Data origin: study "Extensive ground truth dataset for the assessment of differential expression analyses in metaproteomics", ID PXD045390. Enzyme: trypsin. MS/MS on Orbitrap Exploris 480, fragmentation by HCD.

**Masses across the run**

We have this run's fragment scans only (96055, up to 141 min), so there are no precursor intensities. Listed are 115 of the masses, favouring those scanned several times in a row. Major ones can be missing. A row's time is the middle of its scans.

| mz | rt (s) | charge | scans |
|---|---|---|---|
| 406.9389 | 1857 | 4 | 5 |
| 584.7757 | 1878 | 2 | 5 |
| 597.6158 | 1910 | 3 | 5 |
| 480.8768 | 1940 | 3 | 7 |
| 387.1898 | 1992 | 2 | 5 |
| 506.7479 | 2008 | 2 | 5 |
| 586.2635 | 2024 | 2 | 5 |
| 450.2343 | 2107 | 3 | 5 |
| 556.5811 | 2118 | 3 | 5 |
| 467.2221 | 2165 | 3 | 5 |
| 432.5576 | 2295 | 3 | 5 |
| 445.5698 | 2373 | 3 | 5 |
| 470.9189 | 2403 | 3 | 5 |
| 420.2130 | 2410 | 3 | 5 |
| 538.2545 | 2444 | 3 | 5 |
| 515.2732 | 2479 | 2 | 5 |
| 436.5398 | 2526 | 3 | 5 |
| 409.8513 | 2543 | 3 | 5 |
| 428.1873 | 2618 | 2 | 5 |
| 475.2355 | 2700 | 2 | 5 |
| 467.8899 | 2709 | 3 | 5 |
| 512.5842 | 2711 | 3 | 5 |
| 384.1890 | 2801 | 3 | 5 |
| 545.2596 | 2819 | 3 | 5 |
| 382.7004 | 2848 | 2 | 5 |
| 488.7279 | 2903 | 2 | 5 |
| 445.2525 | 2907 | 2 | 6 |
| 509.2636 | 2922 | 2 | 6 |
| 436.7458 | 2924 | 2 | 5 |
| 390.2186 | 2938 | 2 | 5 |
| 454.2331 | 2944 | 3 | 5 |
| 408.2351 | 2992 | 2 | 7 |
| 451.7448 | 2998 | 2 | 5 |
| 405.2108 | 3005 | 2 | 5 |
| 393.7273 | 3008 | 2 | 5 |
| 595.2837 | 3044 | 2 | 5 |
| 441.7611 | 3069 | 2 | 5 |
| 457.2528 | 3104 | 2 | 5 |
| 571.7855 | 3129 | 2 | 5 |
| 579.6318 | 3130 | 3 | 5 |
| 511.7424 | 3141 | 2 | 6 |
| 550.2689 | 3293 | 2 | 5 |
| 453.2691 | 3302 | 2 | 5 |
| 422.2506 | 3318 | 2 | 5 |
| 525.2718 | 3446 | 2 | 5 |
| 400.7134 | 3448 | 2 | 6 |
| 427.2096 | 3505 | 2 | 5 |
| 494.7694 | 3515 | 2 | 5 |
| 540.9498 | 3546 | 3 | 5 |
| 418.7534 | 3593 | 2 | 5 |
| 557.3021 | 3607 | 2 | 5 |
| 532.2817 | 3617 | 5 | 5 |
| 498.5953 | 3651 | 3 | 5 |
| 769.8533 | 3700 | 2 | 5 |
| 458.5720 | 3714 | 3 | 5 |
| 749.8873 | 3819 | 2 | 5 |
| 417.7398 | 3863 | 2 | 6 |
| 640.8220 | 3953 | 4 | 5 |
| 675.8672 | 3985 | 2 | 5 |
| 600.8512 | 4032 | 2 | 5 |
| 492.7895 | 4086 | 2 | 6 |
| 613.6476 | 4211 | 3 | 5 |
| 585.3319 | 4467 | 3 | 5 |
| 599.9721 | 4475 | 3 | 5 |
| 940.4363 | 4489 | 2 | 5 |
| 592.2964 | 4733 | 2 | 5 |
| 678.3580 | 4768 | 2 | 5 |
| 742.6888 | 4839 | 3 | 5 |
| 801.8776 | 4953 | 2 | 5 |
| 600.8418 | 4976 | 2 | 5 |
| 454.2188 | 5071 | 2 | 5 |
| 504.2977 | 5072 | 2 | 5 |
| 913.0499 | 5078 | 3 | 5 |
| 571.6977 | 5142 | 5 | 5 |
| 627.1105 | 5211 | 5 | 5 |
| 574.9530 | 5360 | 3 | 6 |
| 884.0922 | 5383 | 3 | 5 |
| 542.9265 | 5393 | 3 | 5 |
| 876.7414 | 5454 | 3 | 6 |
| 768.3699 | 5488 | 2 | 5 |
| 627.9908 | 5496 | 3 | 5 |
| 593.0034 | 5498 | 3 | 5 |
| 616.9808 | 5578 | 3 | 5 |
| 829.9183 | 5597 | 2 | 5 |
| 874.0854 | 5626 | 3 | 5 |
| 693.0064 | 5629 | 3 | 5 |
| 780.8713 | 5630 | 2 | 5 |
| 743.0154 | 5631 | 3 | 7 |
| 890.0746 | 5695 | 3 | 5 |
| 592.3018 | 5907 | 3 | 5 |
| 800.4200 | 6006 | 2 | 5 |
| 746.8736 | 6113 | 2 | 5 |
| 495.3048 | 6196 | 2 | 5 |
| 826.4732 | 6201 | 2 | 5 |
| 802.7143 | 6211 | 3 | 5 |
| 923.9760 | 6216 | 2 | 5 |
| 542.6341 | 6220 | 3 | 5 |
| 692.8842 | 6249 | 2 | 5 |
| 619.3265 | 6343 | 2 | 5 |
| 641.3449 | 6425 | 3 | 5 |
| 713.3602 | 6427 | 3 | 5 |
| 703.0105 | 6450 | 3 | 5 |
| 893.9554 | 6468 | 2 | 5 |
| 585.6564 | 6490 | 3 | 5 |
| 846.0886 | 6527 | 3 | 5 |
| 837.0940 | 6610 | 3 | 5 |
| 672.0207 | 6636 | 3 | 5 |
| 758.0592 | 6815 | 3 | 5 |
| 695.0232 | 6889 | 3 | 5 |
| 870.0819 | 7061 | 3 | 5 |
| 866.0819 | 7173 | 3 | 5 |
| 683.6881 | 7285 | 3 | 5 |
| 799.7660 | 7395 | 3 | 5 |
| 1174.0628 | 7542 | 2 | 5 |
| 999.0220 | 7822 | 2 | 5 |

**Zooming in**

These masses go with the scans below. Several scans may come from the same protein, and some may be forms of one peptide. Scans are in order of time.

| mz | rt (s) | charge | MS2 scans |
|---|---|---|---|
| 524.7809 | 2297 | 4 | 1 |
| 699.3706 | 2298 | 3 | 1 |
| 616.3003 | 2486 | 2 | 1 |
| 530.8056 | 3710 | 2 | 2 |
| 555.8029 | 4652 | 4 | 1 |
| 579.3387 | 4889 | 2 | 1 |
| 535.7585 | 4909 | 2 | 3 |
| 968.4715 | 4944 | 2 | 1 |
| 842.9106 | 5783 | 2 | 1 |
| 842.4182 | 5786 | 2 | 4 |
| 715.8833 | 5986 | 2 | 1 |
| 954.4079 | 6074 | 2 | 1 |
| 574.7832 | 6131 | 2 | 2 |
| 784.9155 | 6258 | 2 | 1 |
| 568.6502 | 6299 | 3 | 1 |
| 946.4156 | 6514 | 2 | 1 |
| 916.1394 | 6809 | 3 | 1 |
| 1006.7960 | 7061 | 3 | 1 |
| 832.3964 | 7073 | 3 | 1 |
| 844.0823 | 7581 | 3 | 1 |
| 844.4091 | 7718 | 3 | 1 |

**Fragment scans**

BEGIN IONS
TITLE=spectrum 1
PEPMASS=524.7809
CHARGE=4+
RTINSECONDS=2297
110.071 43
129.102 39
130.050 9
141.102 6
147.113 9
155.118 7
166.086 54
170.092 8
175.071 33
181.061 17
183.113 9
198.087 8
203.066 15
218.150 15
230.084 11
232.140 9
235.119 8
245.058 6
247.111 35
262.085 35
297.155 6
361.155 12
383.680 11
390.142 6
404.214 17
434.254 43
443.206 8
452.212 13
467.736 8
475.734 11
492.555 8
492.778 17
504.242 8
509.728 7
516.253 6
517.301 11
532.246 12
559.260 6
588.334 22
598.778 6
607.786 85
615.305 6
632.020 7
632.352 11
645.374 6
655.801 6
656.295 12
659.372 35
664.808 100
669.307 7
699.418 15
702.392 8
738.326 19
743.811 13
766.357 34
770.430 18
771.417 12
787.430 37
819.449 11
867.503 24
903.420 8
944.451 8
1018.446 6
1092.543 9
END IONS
Leading candidate: DSGAKPHNTLAHPAGERPLK
Confidence in the match: 90%
Protein: Ribonucleoside-diphosphate reductase (nrdE, A0A8G2IQK9, Rhizobium leguminosarum)
Ion assignments:
m/z 110.071: immonium H
m/z 129.102: y1-H2O
m/z 147.113: y1
m/z 175.071: a2
m/z 203.066: b2
m/z 434.254: y8++
m/z 615.305: b12++
m/z 632.020: y18+++
m/z 632.352: y18+++ M+1
m/z 645.374: y12++
m/z 699.418: y6
m/z 702.392: y13++
m/z 819.449: y15++
m/z 867.503: y8
m/z 1092.543: b11
Likely co-fragmented peptide: NM[+15.9949]QAALGEAK (2+), giving y2 218.150, b2 262.085, b3 390.142, y4 404.214, y5 517.301, y6 588.334, y7 659.372, y8 787.430

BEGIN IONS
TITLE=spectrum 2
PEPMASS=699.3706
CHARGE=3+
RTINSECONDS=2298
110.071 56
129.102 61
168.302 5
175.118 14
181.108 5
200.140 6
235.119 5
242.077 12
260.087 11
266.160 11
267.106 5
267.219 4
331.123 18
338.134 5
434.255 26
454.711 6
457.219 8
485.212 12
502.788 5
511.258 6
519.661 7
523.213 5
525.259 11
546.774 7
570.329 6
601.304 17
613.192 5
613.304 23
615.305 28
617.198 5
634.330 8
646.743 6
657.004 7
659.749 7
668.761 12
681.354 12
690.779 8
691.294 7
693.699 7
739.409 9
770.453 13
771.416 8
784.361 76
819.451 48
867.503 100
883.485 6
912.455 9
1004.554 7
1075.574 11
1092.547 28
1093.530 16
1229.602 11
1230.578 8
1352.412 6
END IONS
The same neutral mass as scan 1, at another charge and at about the same time. Recurring here: that scan's b11, b12++, y8, y8++ and y15++.
Leading candidate: DSGAKPHNTLAHPAGERPLK
Confidence in the match: 90%
Protein: Ribonucleoside-diphosphate reductase (nrdE, A0A8G2IQK9, Rhizobium leguminosarum)
Ion assignments:
m/z 110.071: immonium H
m/z 129.102: y1-H2O
m/z 200.140: int AK
m/z 235.119: int PH
m/z 242.077: b3-H2O
m/z 260.087: b3
m/z 331.123: b4
m/z 434.255: y8++
m/z 454.711: b9++
m/z 502.788: y9++
m/z 511.258: b10++
m/z 546.774: b11++
m/z 615.305: b12++
m/z 634.330: int PHNTLA
m/z 693.699: prec-NH3+++
m/z 770.453: y7
m/z 819.451: y15++
m/z 867.503: y8
m/z 883.485: y16++
m/z 1004.554: y9
m/z 1092.547: b11
m/z 1229.602: b12
Likely co-fragmented peptide: FAEHKPGEYYR (2+), giving y1 175.118, b4 485.212, b5 613.304, y6 784.361, y7 912.455

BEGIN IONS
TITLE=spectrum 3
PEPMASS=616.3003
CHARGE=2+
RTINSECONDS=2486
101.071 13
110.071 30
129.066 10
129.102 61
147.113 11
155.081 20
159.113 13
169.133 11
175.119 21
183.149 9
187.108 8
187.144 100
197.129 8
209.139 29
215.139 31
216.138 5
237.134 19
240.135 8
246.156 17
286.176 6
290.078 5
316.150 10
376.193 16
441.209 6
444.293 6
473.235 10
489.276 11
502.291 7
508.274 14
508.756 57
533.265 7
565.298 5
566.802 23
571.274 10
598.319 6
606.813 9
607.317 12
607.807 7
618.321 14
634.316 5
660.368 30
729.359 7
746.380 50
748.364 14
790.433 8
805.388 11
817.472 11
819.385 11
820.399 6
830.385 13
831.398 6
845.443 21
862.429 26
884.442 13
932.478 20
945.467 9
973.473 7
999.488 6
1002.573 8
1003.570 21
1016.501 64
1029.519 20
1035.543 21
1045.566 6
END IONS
Leading candidate: GAGNSVQEISNR
Confidence in the match: 90%
Protein: Efflux pump membrane transporter (RL2666, Q1MFW9, Rhizobium johnstonii)
Ion assignments:
m/z 101.071: a2
m/z 129.066: b2
m/z 175.119: y1
m/z 376.193: y3
m/z 489.276: y4
m/z 618.321: y5
m/z 746.380: y6
m/z 845.443: y7
m/z 932.478: y8

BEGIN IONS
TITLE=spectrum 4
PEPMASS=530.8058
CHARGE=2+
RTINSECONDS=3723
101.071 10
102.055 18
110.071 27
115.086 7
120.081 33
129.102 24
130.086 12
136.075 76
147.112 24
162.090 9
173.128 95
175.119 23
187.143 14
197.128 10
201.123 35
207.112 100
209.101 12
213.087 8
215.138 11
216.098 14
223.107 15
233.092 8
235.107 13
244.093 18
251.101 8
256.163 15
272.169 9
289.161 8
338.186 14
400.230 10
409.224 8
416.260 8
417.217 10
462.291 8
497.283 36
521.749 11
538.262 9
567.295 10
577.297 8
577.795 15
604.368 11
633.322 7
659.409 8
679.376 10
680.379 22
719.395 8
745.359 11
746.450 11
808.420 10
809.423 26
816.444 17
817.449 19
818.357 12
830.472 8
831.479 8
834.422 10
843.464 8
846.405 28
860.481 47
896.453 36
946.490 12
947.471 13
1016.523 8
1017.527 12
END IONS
Leading candidate: SINSALQLSK
Confidence in the match: 90%
Protein: Ribonucleoside-diphosphate reductase (nrdE, A0A8G2IQK9, Rhizobium leguminosarum)
Ion assignments:
m/z 101.071: immonium Q
m/z 129.102: y1-H2O
m/z 130.086: y1-NH3
m/z 147.112: y1
m/z 173.128: a2
m/z 201.123: b2
m/z 659.409: y6
m/z 860.481: y8

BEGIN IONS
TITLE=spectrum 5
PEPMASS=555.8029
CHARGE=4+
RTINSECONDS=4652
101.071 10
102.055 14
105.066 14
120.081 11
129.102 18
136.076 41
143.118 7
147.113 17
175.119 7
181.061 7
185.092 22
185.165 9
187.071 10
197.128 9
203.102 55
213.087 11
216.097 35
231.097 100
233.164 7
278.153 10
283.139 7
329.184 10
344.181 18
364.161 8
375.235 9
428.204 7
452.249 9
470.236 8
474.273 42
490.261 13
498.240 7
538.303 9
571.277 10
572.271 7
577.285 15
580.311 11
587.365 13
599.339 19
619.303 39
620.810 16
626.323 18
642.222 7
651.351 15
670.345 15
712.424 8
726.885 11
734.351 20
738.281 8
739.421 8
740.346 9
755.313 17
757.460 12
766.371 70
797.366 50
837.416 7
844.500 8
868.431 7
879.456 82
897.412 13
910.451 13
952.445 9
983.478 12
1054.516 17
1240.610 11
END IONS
Leading candidate: EAGAPIKHIENQSSGIIPVMK picked at isotope +1
Confidence in the match: 85%
Other possibilities: anything else (15%)
Protein: Ribonucleoside-diphosphate reductase (nrdE, A0A8G2IQK9, Rhizobium leguminosarum)
Ion assignments:
m/z 101.071: immonium Q
m/z 102.055: a1
m/z 129.102: y1-H2O
m/z 147.113: y1
m/z 278.153: y2
m/z 474.273: y4
m/z 587.365: y5
m/z 757.460: y7
m/z 844.500: y8

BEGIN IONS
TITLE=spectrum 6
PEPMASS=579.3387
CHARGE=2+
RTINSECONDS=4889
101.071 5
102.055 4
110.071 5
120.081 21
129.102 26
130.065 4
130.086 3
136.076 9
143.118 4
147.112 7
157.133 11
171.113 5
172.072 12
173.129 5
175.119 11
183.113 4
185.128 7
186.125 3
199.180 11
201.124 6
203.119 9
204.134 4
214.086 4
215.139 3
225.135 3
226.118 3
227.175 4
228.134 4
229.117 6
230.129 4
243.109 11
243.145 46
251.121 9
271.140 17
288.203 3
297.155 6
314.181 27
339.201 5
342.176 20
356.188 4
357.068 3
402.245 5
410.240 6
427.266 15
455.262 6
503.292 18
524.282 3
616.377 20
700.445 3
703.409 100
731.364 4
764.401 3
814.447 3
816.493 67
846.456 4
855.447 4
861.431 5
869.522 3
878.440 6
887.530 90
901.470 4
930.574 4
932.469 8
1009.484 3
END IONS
Leading candidate: GGGVALSLTNIR
Confidence in the match: 99%
Protein: Ribonucleoside-diphosphate reductase (nrdE, A0A8G2IQK9, Rhizobium leguminosarum)
Ion assignments:
m/z 143.118: int VA-CO
m/z 157.133: int AL-CO
m/z 171.113: int VA
m/z 172.072: b3
m/z 173.129: int LS-CO
m/z 175.119: y1
m/z 183.113: int LS-H2O
m/z 185.128: int AL
m/z 201.124: int LS
m/z 215.139: int LT
m/z 228.134: int NI
m/z 243.145: a4
m/z 271.140: b4
m/z 288.203: y2
m/z 314.181: a5
m/z 342.176: b5
m/z 402.245: y3
m/z 427.266: a6
m/z 455.262: b6
m/z 503.292: y4
m/z 524.282: b7-H2O
m/z 616.377: y5
m/z 703.409: y6
m/z 816.493: y7
m/z 869.522: y8-H2O
m/z 887.530: y8

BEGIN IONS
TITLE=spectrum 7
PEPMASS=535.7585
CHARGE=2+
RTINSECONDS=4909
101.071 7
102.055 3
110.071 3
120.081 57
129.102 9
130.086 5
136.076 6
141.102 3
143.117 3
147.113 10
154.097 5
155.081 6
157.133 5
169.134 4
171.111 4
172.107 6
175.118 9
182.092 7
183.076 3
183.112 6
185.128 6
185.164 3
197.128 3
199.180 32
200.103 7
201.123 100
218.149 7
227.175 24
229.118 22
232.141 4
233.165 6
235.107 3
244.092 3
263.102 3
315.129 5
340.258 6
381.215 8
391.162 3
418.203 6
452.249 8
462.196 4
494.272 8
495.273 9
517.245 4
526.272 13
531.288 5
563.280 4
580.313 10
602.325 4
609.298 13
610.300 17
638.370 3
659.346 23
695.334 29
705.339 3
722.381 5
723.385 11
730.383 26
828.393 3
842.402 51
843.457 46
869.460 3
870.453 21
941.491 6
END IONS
Leading candidate: DLFDQAYAK
Confidence in the match: 99%
Protein: Ribonucleoside-diphosphate reductase (nrdE, A0A8G2IQK9, Rhizobium leguminosarum)
Ion assignments:
m/z 101.071: immonium Q
m/z 120.081: immonium F
m/z 129.102: y1-H2O
m/z 130.086: y1-NH3
m/z 136.076: immonium Y
m/z 147.113: y1
m/z 172.107: int QA-CO
m/z 200.103: int QA
m/z 201.123: a2
m/z 218.149: y2
m/z 229.118: b2
m/z 235.107: int AY
m/z 244.092: int DQ
m/z 263.102: int FD
m/z 315.129: int DQA
m/z 381.215: y3
m/z 391.162: int FDQ
m/z 452.249: y4
m/z 462.196: int FDQA
m/z 563.280: y5-NH3
m/z 580.313: y5
m/z 695.334: y6
m/z 842.402: y7
Likely co-fragmented peptide: LILAGALGGER (2+), giving y1 175.118, b2 227.175, b3 340.258, y4 418.203, y5 531.288, y6 602.325, y7 659.346, y8 730.383

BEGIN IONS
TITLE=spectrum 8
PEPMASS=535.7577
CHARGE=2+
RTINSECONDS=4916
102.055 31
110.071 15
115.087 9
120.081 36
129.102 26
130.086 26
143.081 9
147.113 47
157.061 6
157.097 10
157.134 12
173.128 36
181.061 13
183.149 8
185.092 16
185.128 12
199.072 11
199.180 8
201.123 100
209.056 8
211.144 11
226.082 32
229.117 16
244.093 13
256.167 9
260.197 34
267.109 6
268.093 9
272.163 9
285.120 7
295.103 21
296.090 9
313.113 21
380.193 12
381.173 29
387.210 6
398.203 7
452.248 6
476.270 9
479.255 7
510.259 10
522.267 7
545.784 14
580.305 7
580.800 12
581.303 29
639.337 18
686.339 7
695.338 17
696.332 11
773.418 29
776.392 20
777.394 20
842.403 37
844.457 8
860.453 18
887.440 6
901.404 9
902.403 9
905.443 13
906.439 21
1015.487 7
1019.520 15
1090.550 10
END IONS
The same precursor as scan 7 and at about the same time. Shared peaks include that scan's b2, y1, y4, y5, y6 and y7.
Leading candidate: DLFDQAYAK
Confidence in the match: 90%
Protein: Ribonucleoside-diphosphate reductase (nrdE, A0A8G2IQK9, Rhizobium leguminosarum)
Ion assignments:
m/z 120.081: immonium F
m/z 129.102: y1-H2O
m/z 130.086: y1-NH3
m/z 147.113: y1
m/z 201.123: a2
m/z 229.117: b2
m/z 452.248: y4
m/z 580.305: y5
m/z 695.338: y6
m/z 842.403: y7

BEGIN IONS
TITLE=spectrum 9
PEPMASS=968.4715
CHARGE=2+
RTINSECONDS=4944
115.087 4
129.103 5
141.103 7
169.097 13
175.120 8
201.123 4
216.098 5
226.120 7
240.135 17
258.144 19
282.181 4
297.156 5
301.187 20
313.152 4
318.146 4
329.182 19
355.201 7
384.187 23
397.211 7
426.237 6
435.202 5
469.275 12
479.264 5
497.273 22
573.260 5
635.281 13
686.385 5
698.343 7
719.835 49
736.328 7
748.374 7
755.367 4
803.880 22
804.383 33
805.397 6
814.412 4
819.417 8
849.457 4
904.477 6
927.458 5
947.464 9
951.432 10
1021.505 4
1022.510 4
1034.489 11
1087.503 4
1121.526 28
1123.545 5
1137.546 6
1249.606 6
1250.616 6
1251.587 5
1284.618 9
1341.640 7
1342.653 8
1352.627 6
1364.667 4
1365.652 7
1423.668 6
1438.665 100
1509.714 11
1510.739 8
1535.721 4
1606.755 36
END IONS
Leading candidate: ISGAPAPGYSSGAAIAEMER picked at isotope +1
Confidence in the match: 99%
Protein: Efflux pump membrane transporter (RL2666, Q1MFW9, Rhizobium johnstonii)
Ion assignments:
m/z 141.103: int AP-CO
m/z 169.097: int AP
m/z 175.120: y1
m/z 201.123: b2
m/z 216.098: int SGA
m/z 226.120: int GAP
m/z 240.135: b3-H2O
m/z 258.144: b3
m/z 297.156: int GAPA
m/z 301.187: a4
m/z 313.152: int SGAP
m/z 318.146: int PGY
m/z 329.182: b4
m/z 426.237: b5
m/z 435.202: y3
m/z 469.275: a6
m/z 479.264: b6-H2O
m/z 497.273: b6
m/z 635.281: y5
m/z 719.835: y14++
m/z 748.374: y6
m/z 803.880: y16++
m/z 804.383: y16++ M+1
m/z 814.412: b9
m/z 947.464: y9
m/z 1034.489: y10
m/z 1121.526: y11
m/z 1438.665: y14
m/z 1509.714: y15
m/z 1606.755: y16

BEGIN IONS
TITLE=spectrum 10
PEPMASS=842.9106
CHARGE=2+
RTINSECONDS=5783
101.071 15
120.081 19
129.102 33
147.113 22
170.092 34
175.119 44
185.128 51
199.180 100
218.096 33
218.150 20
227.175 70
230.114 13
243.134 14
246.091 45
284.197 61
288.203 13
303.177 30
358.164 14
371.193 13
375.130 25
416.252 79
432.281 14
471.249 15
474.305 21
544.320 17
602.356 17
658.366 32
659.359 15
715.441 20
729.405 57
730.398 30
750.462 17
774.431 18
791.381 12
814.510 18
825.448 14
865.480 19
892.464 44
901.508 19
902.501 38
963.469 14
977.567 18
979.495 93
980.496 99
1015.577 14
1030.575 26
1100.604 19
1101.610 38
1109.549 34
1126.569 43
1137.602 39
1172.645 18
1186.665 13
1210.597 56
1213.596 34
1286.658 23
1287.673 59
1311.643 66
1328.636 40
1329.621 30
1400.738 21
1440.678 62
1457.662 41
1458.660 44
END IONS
Leading candidate: LLEDSFSYANQLGAR picked at isotope +1
Confidence in the match: 65%
Other possibilities: anything else (35%)
Protein: Ribonucleoside-diphosphate reductase (nrdE, A0A8G2IQK9, Rhizobium leguminosarum), if the peptide is right
Ion assignments:
m/z 101.071: immonium Q
m/z 120.081: immonium F
m/z 175.119: y1
m/z 199.180: a2
m/z 227.175: b2
m/z 303.177: y3
m/z 358.164: int LED
m/z 471.249: b4
m/z 544.320: y5
m/z 658.366: y6
m/z 729.405: y7
m/z 892.464: y8
m/z 979.495: y9
m/z 980.496: y9 M+1
m/z 1109.549: y10-NH3
m/z 1126.569: y10
m/z 1213.596: y11
m/z 1328.636: y12
m/z 1457.662: y13
m/z 1458.660: y13 M+1

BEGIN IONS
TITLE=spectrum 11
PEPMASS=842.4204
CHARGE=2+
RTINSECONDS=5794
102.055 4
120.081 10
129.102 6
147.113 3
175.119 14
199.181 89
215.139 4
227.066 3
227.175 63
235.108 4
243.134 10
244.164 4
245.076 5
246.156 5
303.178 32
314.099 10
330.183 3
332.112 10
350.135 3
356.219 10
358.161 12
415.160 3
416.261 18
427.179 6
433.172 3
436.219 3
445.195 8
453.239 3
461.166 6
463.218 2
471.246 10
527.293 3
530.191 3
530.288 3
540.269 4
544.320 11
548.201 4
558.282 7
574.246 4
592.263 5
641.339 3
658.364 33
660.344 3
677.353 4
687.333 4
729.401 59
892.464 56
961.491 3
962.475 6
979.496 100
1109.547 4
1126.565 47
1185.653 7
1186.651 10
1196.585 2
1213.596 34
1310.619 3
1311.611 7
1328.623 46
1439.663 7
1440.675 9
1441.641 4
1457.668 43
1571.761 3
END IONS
Leading candidate: LLEDSFSYANQLGAR
Confidence in the match: 99%
Protein: Ribonucleoside-diphosphate reductase (nrdE, A0A8G2IQK9, Rhizobium leguminosarum)
Ion assignments:
m/z 102.055: immonium E
m/z 120.081: immonium F
m/z 175.119: y1
m/z 199.181: a2
m/z 215.139: int LE-CO
m/z 227.066: int ED-H2O
m/z 227.175: b2
m/z 235.108: int SF
m/z 243.134: int LE
m/z 245.076: int ED
m/z 246.156: y2
m/z 303.178: y3
m/z 314.099: int EDS-H2O
m/z 332.112: int EDS
m/z 350.135: int DSF
m/z 356.219: b3
m/z 358.161: int LED
m/z 416.261: y4
m/z 445.195: int LEDS
m/z 453.239: b4-H2O
m/z 471.246: b4
m/z 527.293: y5-NH3
m/z 540.269: b5-H2O
m/z 544.320: y5
m/z 558.282: b5
m/z 641.339: y6-NH3
m/z 658.364: y6
m/z 687.333: b6-H2O
m/z 729.401: y7
m/z 892.464: y8
m/z 961.491: y9-H2O
m/z 962.475: y9-NH3
m/z 979.496: y9
m/z 1109.547: y10-NH3
m/z 1126.565: y10
m/z 1213.596: y11
m/z 1310.619: y12-H2O
m/z 1328.623: y12
m/z 1439.663: y13-H2O
m/z 1440.675: y13-H2O M+1
m/z 1457.668: y13

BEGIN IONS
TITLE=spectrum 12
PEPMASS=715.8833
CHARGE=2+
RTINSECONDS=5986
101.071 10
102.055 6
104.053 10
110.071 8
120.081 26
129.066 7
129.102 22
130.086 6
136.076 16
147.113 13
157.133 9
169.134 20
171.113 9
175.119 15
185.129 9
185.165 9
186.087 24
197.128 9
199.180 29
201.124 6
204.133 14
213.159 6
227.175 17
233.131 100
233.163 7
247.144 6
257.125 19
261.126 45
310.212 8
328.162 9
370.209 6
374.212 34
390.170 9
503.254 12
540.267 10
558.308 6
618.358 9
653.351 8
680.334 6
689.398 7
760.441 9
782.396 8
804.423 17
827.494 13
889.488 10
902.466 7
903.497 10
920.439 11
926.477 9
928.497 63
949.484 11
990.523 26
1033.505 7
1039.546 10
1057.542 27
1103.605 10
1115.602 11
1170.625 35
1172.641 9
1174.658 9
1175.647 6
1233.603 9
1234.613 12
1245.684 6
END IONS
Leading candidate: GQAALTEAAGMLIGK
Confidence in the match: 65%
Other possibilities: GQAALTEAAGMLLGK (35%)
These differ only by I and L, which have the same mass.
Protein: Efflux pump membrane transporter (RL2666, Q1MFW9, Rhizobium johnstonii)
Ion assignments under the best match:
m/z 101.071: immonium Q
m/z 102.055: immonium E
m/z 104.053: immonium M
m/z 129.102: y1-H2O
m/z 130.086: y1-NH3
m/z 147.113: y1
m/z 186.087: b2
m/z 204.133: y2
m/z 257.125: b3
m/z 328.162: b4
m/z 618.358: y6
m/z 689.398: y7
m/z 760.441: y8
m/z 889.488: y9
m/z 990.523: y10
m/z 1103.605: y11
m/z 1174.658: y12
m/z 1245.684: y13
Likely co-fragmented peptide: M[+15.9949]ILEPDVVEIEK (2+), giving b2 261.126, b3 374.212, b4 503.254, y8 928.497, y9 1057.542, y10 1170.625

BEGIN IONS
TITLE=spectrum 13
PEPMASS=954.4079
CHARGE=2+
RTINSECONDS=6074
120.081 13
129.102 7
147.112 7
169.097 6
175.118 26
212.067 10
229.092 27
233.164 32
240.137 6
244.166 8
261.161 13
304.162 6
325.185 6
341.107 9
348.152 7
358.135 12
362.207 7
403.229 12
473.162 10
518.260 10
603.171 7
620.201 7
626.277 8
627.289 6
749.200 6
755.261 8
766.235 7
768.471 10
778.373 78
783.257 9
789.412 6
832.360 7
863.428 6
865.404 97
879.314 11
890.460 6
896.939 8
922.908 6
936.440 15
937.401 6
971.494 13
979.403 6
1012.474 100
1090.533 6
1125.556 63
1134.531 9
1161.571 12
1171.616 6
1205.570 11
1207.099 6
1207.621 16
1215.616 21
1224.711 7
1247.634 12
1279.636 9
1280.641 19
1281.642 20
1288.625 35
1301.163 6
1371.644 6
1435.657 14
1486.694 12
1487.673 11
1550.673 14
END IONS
Leading candidate: NNEDM[+15.9949]YLFSPYDVER
Confidence in the match: 99%
Protein: Ribonucleoside-diphosphate reductase (nrdE, A0A8G2IQK9, Rhizobium leguminosarum)
Ion assignments:
m/z 120.081: immonium F
m/z 175.118: y1
m/z 212.067: b2-NH3
m/z 229.092: b2
m/z 233.164: int LF-CO
m/z 261.161: int LF
m/z 304.162: y2
m/z 341.107: b3-NH3
m/z 358.135: b3
m/z 403.229: y3
m/z 473.162: b4
m/z 518.260: y4
m/z 603.171: b5-NH3
m/z 620.201: b5
m/z 755.261: a6
m/z 766.235: b6-NH3
m/z 778.373: y6
m/z 783.257: b6
m/z 865.404: y7
m/z 879.314: b7-NH3
m/z 1012.474: y8
m/z 1125.556: y9
m/z 1288.625: y10
m/z 1435.657: y11
m/z 1550.673: y12

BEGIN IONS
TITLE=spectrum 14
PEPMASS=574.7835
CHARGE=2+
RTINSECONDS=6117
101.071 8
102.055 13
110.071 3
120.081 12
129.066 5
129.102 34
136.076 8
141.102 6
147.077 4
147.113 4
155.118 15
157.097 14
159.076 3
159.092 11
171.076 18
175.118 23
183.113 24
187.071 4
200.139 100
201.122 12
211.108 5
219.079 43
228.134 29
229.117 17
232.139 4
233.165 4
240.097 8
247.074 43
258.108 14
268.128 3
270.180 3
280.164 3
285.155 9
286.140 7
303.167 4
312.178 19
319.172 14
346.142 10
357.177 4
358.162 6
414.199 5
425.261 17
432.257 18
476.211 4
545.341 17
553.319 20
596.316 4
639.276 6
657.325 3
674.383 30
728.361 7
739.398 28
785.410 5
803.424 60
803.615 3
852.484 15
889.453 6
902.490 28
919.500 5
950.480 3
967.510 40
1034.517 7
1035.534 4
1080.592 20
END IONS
Leading candidate: DMVEEIISGR
Confidence in the match: 99%
Protein: Ribonucleoside-diphosphate reductase (nrdE, A0A8G2IQK9, Rhizobium leguminosarum)
Ion assignments:
m/z 102.055: immonium E
m/z 175.118: y1
m/z 219.079: a2
m/z 232.139: y2
m/z 247.074: b2
m/z 319.172: y3
m/z 346.142: b3
m/z 358.162: int VEE
m/z 432.257: y4
m/z 545.341: y5
m/z 674.383: y6
m/z 785.410: y7-H2O
m/z 803.424: y7
m/z 902.490: y8
Likely co-fragmented peptide: NLGVEQIDLWQLHR (3+), giving b2 228.134, b3 285.155, y2 312.178, y3 425.261, y4 553.319, y5 739.398, y6 852.484, y7 967.510, y8 1080.592

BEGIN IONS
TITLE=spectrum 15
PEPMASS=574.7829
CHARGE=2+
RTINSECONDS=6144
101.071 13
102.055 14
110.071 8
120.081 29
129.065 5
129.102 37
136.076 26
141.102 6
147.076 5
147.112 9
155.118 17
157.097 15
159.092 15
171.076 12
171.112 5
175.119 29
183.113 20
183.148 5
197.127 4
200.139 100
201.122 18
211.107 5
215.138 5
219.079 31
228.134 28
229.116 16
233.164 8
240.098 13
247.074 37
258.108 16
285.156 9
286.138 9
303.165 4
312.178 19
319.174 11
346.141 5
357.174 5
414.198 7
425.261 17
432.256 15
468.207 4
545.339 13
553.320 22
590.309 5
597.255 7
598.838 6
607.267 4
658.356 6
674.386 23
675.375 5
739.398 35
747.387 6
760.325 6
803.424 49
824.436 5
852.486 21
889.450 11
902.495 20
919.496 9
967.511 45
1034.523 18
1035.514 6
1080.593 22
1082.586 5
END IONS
Same precursor as scan 14 and at about the same time. The peaks in common include that scan's b3, y1, y3, y4, y5, y6, y7 and y8.
Leading candidate: DMVEEIISGR
Confidence in the match: 99%
Protein: Ribonucleoside-diphosphate reductase (nrdE, A0A8G2IQK9, Rhizobium leguminosarum)
Ion assignments:
m/z 102.055: immonium E
m/z 175.119: y1
m/z 219.079: a2
m/z 247.074: b2
m/z 319.174: y3
m/z 346.141: b3
m/z 432.256: y4
m/z 545.339: y5
m/z 674.386: y6
m/z 803.424: y7
m/z 902.495: y8
Likely co-fragmented peptide: NLGVEQIDLWQLHR (3+), giving b2 228.134, b3 285.156, y2 312.178, y3 425.261, y4 553.320, y5 739.398, y6 852.486, y7 967.511, y8 1080.593

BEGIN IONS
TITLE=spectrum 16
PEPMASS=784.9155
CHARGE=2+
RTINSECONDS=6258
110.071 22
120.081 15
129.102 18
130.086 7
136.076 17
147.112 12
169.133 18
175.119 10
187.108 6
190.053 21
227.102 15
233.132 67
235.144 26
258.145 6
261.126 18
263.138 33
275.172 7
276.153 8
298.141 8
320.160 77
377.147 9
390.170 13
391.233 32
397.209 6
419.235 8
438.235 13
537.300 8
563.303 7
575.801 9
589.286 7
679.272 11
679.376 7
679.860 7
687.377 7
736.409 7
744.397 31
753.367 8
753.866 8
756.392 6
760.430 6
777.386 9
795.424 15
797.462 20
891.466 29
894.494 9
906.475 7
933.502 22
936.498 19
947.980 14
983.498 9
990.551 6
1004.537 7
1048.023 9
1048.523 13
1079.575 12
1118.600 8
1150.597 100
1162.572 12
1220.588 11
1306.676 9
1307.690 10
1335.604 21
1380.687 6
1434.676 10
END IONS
Leading candidate: VYGVPFTEISVTEK
Confidence in the match: 99%
Protein: Ribonucleoside-diphosphate reductase (nrdE, A0A8G2IQK9, Rhizobium leguminosarum)
Ion assignments:
m/z 120.081: immonium F
m/z 129.102: y1-H2O
m/z 130.086: y1-NH3
m/z 136.076: immonium Y
m/z 147.112: y1
m/z 235.144: a2
m/z 258.145: y2-H2O
m/z 263.138: b2
m/z 276.153: y2
m/z 320.160: b3
m/z 563.303: y5
m/z 575.801: y10++
m/z 906.475: y8
m/z 1150.597: y10
m/z 1306.676: y12
m/z 1307.690: y12 M+1
Likely co-fragmented peptide: WIHSIVAEPEIGQVYEGTVVK (3+), giving b6 736.409, y7 795.424, y8 894.494, b8 936.498, y10 1079.575

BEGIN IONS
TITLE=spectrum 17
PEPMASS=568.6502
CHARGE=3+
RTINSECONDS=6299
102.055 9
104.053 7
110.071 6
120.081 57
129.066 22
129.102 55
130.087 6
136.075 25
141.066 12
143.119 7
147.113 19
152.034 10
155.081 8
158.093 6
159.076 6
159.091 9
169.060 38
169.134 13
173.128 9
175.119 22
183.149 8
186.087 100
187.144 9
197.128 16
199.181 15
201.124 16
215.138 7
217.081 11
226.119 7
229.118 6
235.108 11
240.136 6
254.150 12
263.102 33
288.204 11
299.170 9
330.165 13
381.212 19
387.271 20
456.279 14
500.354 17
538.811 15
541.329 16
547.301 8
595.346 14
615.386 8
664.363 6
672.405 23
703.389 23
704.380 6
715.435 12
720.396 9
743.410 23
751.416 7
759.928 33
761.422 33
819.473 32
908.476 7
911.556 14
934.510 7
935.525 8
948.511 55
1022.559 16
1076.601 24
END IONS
Leading candidate: GQLTDIKEFGDIVLR
Confidence in the match: 99%
Protein: Efflux pump membrane transporter (RL2666, Q1MFW9, Rhizobium johnstonii)
Ion assignments:
m/z 102.055: immonium E
m/z 120.081: immonium F
m/z 158.093: a2
m/z 169.060: b2-NH3
m/z 175.119: y1
m/z 186.087: b2
m/z 187.144: int LT-CO
m/z 197.128: int LT-H2O
m/z 201.124: int DI-CO
m/z 215.138: int LT
m/z 217.081: int TD
m/z 229.118: int DI
m/z 288.204: y2
m/z 299.170: b3
m/z 330.165: int LTD
m/z 387.271: y3
m/z 500.354: y4
m/z 538.811: y9++
m/z 595.346: y10++
m/z 615.386: y5
m/z 672.405: y6
m/z 703.389: y12++
m/z 751.416: y13-NH3++
m/z 759.928: y13++
m/z 819.473: y7
m/z 948.511: y8
m/z 1076.601: y9

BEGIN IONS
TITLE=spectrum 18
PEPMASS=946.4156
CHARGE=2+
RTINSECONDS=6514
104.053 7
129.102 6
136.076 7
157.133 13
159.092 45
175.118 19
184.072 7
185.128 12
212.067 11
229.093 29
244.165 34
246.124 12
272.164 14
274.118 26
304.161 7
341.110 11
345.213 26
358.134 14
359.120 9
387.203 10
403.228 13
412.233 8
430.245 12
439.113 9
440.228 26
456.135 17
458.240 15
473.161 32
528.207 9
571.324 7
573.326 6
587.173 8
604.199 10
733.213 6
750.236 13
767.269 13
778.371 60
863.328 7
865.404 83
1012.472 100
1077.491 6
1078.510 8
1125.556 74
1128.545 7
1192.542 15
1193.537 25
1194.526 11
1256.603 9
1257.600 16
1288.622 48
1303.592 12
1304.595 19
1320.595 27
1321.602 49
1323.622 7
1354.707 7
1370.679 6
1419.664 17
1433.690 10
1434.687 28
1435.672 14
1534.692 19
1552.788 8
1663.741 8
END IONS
Against scan 13, this peptide measures about 15.98 Da lighter. The peaks in common include scan 13's y1, y2, y3, y6, y7, y8, y9 and y10. Shifted by that mass: scan 13's b6 to 767.269, y11 to 1419.664, y12 to 1534.692.
Leading candidate: NNEDMYLFSPYDVER
Confidence in the match: 99%
Protein: Ribonucleoside-diphosphate reductase (nrdE, A0A8G2IQK9, Rhizobium leguminosarum)
Ion assignments:
m/z 104.053: immonium M
m/z 136.076: immonium Y
m/z 175.118: y1
m/z 212.067: b2-NH3
m/z 229.093: b2
m/z 304.161: y2
m/z 341.110: b3-NH3
m/z 358.134: b3
m/z 359.120: int NED
m/z 403.228: y3
m/z 456.135: b4-NH3
m/z 473.161: b4
m/z 587.173: b5-NH3
m/z 604.199: b5
m/z 750.236: b6-NH3
m/z 767.269: b6
m/z 778.371: y6
m/z 863.328: b7-NH3
m/z 865.404: y7
m/z 1012.472: y8
m/z 1125.556: y9
m/z 1288.622: y10
m/z 1419.664: y11
m/z 1534.692: y12
m/z 1663.741: y13
Likely co-fragmented peptide: ALSWIQDDELM[+15.9949]EVTPK (2+), giving b2 185.128, y2 244.165, y3 345.213, b4 458.240, b5 571.324, y5 573.326, y10 1192.542, y11 1320.595, y12 1433.690

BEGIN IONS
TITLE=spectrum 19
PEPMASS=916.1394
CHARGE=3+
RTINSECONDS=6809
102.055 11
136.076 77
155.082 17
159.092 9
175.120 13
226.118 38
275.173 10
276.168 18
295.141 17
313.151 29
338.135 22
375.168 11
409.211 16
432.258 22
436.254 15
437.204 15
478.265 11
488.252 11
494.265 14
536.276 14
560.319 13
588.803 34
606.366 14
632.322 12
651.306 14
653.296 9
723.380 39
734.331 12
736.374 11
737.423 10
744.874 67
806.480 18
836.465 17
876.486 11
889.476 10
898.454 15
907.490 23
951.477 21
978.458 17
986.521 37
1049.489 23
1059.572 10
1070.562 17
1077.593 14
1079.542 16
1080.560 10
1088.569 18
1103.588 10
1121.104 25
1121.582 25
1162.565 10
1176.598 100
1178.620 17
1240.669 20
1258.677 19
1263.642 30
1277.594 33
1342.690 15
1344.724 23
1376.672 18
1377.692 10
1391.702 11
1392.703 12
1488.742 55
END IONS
Leading candidate: VAPPQLSITTSYPGASPQDIYQGVTR
Confidence in the match: 99%
Protein: Efflux pump membrane transporter (RL2666, Q1MFW9, Rhizobium johnstonii)
Ion assignments:
m/z 136.076: immonium Y
m/z 155.082: int PG
m/z 175.120: y1
m/z 226.118: int PQ
m/z 276.168: y2
m/z 295.141: int SPQ-H2O
m/z 313.151: int SPQ
m/z 432.258: y4
m/z 436.254: int PPQL
m/z 560.319: y5
m/z 588.803: y10++
m/z 606.366: b6
m/z 632.322: y11++
m/z 723.380: y6
m/z 736.374: y14-NH3++
m/z 744.874: y14++
m/z 806.480: b8
m/z 836.465: y7
m/z 951.477: y8
m/z 1077.593: b11-H2O
m/z 1079.542: y9
m/z 1176.598: y10
m/z 1240.669: b12-H2O
m/z 1258.677: b12
m/z 1263.642: y11
m/z 1391.702: y13
m/z 1392.703: y13 M+1
m/z 1488.742: y14
Likely co-fragmented peptide: EPEVVDLANC[+57.0215]LNAMGAK (2+), giving y3 275.173, y9 978.458, y10 1049.489, y12 1277.594, y13 1376.672

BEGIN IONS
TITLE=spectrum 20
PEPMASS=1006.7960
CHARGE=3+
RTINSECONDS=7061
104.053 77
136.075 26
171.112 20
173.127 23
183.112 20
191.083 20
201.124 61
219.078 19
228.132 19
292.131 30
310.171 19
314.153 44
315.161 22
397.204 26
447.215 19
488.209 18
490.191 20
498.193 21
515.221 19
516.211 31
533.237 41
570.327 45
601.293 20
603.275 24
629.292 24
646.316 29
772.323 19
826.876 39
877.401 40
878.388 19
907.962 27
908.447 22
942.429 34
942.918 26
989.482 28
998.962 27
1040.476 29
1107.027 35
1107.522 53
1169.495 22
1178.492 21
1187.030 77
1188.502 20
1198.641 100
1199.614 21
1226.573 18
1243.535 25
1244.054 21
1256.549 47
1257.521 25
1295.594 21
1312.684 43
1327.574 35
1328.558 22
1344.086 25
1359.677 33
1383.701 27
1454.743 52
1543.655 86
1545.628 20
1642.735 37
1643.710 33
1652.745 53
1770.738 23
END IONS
Leading candidate: ISMSNLC[+57.0215]SEILQVSEASEYHDDLSYK
Confidence in the match: 99%
Protein: Ribonucleoside-diphosphate reductase (nrdE, A0A8G2IQK9, Rhizobium leguminosarum)
Ion assignments:
m/z 104.053: immonium M
m/z 136.075: immonium Y
m/z 173.127: a2
m/z 183.112: b2-H2O
m/z 191.083: int SM-CO
m/z 201.124: b2
m/z 219.078: int SM
m/z 228.132: int NL
m/z 310.171: y2
m/z 314.153: b3-H2O
m/z 397.204: y3
m/z 490.191: int LC[+57.0215]SE
m/z 515.221: b5-H2O
m/z 516.211: b5-NH3
m/z 533.237: b5
m/z 629.292: b6-NH3
m/z 646.316: b6
m/z 772.323: y13++
m/z 877.401: y7
m/z 942.429: y16++
m/z 998.962: y17++
m/z 1040.476: y8
m/z 1107.027: y19++
m/z 1107.522: y19++ M+1
m/z 1169.495: y9
m/z 1187.030: y20++
m/z 1256.549: y10
m/z 1327.574: y11
m/z 1344.086: y23++
m/z 1543.655: y13
m/z 1642.735: y14

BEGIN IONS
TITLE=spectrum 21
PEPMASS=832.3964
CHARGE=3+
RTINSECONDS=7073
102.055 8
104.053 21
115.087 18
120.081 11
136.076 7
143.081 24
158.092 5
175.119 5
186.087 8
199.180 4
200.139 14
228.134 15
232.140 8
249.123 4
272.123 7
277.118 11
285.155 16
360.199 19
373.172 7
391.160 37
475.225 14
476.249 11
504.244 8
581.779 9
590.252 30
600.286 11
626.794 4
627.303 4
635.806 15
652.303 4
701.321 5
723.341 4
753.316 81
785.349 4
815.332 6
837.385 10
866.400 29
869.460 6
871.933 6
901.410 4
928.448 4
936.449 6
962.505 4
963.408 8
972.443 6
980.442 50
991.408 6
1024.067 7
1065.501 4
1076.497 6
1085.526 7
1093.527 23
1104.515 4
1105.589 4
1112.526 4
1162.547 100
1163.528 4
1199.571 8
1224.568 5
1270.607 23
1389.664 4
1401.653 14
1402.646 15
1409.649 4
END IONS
Leading candidate: AAETLDYHALNAMLNLYDDQGR picked at isotope +1
Confidence in the match: 90%
Ion assignments:
m/z 102.055: immonium E
m/z 104.053: immonium M
m/z 115.087: a2
m/z 136.076: immonium Y
m/z 143.081: b2
m/z 158.092: y1-NH3
m/z 175.119: y1
m/z 186.087: int NA
m/z 200.139: int LN-CO
m/z 228.134: int LN
m/z 232.140: y2
m/z 272.123: b3
m/z 360.199: y3
m/z 373.172: b4
m/z 475.225: y4
m/z 590.252: y5
m/z 600.286: b11++
m/z 635.806: b12++
m/z 701.321: b13++
m/z 753.316: y6
m/z 866.400: y7
m/z 901.410: b8
m/z 963.408: y8-NH3
m/z 972.443: b9
m/z 980.442: y8
m/z 1076.497: y9-NH3
m/z 1085.526: b10
m/z 1093.527: y9
m/z 1199.571: b11
m/z 1224.568: y10
m/z 1270.607: b12
m/z 1401.653: b13
m/z 1402.646: b13 M+1
m/z 1409.649: y12

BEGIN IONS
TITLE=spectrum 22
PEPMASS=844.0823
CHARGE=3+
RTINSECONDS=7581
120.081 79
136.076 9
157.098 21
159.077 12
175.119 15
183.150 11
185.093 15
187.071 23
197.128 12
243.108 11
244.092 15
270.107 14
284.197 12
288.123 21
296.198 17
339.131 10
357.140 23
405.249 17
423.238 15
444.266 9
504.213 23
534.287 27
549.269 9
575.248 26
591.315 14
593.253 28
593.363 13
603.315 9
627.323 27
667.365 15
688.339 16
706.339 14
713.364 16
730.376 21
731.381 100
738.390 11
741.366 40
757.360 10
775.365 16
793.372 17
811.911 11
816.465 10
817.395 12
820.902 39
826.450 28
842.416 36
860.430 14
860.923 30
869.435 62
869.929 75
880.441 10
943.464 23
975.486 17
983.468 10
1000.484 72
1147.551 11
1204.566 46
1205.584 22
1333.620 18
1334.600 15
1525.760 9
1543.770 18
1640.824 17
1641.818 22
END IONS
Leading candidate: DATSFALSPPPIEGFGTTNGFTFR
Confidence in the match: 99%
Protein: Efflux pump membrane transporter (RL2666, Q1MFW9, Rhizobium johnstonii)
Ion assignments:
m/z 120.081: immonium F
m/z 157.098: int SP-CO
m/z 159.077: a2
m/z 175.119: y1
m/z 185.093: int SP
m/z 187.071: b2
m/z 270.107: b3-H2O
m/z 288.123: b3
m/z 357.140: b4-H2O
m/z 405.249: int PPPI
m/z 423.238: y3
m/z 504.213: b5-H2O
m/z 575.248: b6-H2O
m/z 591.315: int PPPIEG
m/z 593.253: b6
m/z 627.323: y5
m/z 688.339: b7-H2O
m/z 706.339: b7
m/z 741.366: y6
m/z 775.365: b8-H2O
m/z 793.372: b8
m/z 811.911: y15-H2O++
m/z 820.902: y15++
m/z 842.416: y7
m/z 860.430: y16-H2O++
m/z 860.923: y16-NH3++
m/z 869.435: y16++
m/z 869.929: y16++ M+1
m/z 943.464: y8
m/z 983.468: y9-NH3
m/z 1000.484: y9
m/z 1147.551: y10
m/z 1204.566: y11
m/z 1333.620: y12
m/z 1525.760: y14-H2O
m/z 1543.770: y14
m/z 1640.824: y15
m/z 1641.818: y15 M+1

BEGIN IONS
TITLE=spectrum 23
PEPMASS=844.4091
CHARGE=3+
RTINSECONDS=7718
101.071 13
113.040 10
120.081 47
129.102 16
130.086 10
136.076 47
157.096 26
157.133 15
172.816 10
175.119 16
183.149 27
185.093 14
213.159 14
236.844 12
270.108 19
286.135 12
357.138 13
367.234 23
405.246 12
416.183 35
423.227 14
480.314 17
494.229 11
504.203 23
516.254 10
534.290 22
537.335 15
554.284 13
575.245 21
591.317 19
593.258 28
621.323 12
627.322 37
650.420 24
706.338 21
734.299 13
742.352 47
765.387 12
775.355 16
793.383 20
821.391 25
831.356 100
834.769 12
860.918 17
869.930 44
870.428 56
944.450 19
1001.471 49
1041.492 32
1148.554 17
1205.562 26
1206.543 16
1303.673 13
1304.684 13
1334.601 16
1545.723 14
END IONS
Compared with scan 22, this peptide measures about 0.98 Da heavier. Recurring here: scan 22's b6, b7, b8, y1 and y5. Moved by the same mass: scan 22's y6 to 742.352, y8 to 944.450, y9 to 1001.471, y10 to 1148.554, y11 to 1205.562.
Leading candidate: DATSFALSPPPIEGFGTTN[+0.9840]GFTFR
Confidence in the match: 99%
Protein: Efflux pump membrane transporter (RL2666, Q1MFW9, Rhizobium johnstonii)
Ion assignments:
m/z 120.081: immonium F
m/z 157.096: int SP-CO
m/z 175.119: y1
m/z 185.093: int SP
m/z 270.108: b3-H2O
m/z 357.138: b4-H2O
m/z 504.203: b5-H2O
m/z 534.290: int PPPIE
m/z 575.245: b6-H2O
m/z 591.317: int PPPIEG
m/z 593.258: b6
m/z 627.322: y5
m/z 706.338: b7
m/z 742.352: y6
m/z 775.355: b8-H2O
m/z 793.383: b8
m/z 821.391: y15++
m/z 860.918: y16-H2O++
m/z 869.930: y16++
m/z 870.428: y16++ M+1
m/z 944.450: y8
m/z 1001.471: y9
m/z 1148.554: y10
m/z 1205.562: y11
m/z 1334.601: y12

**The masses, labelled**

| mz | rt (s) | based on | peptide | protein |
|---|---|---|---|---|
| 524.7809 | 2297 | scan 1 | DSGAKPHNTLAHPAGERPLK | nrdE |
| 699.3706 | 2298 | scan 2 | DSGAKPHNTLAHPAGERPLK | nrdE |
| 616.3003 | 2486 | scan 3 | GAGNSVQEISNR | Efflux pump membrane transporter (Q1MFW9) |
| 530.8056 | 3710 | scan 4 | SINSALQLSK | nrdE |
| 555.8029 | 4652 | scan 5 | EAGAPIKHIENQSSGIIPVMK picked at isotope +1 | nrdE |
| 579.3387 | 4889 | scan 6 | GGGVALSLTNIR | nrdE |
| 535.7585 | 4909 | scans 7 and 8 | DLFDQAYAK | nrdE |
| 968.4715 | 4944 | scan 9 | ISGAPAPGYSSGAAIAEMER picked at isotope +1 | Efflux pump membrane transporter (Q1MFW9) |
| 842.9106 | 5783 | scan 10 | LLEDSFSYANQLGAR picked at isotope +1 (uncertain) | nrdE, if the peptide is right |
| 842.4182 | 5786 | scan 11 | LLEDSFSYANQLGAR | nrdE |
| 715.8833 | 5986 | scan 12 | GQAALTEAAGMLIGK (I or L uncertain) | Efflux pump membrane transporter (Q1MFW9) |
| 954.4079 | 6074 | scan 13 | NNEDM[+15.9949]YLFSPYDVER | nrdE |
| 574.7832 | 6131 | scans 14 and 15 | DMVEEIISGR | nrdE |
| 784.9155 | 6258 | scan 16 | VYGVPFTEISVTEK | nrdE |
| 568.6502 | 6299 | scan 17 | GQLTDIKEFGDIVLR | Efflux pump membrane transporter (Q1MFW9) |
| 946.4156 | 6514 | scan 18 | NNEDMYLFSPYDVER | nrdE |
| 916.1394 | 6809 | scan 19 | VAPPQLSITTSYPGASPQDIYQGVTR | Efflux pump membrane transporter (Q1MFW9) |
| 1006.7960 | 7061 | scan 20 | ISMSNLC[+57.0215]SEILQVSEASEYHDDLSYK | nrdE |
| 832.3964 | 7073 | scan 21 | AAETLDYHALNAMLNLYDDQGR picked at isotope +1 | - |
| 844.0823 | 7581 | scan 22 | DATSFALSPPPIEGFGTTNGFTFR | Efflux pump membrane transporter (Q1MFW9) |
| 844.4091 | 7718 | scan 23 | DATSFALSPPPIEGFGTTN[+0.9840]GFTFR | Efflux pump membrane transporter (Q1MFW9) |

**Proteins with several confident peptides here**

- Scans 1, 2, 4, 5, 6, 7, 8, 11, 13, 14, 15, 16, 18 and 20: 10 peptides of Ribonucleoside-diphosphate reductase (nrdE, A0A8G2IQK9, Rhizobium leguminosarum). These scans cover residues 10-29, 107-115, 167-176, 213-222, 224-271, 322-350 and 402-427 of its 734 residues. Scan 10 may belong here too.
- Scans 3, 9, 12, 17, 19, 22 and 23: 6 peptides of Efflux pump membrane transporter (RL2666, Q1MFW9, Rhizobium johnstonii). These scans cover residues 38-63, 238-252, 633-644, 654-677, 685-699 and 820-839 of its 1050 residues.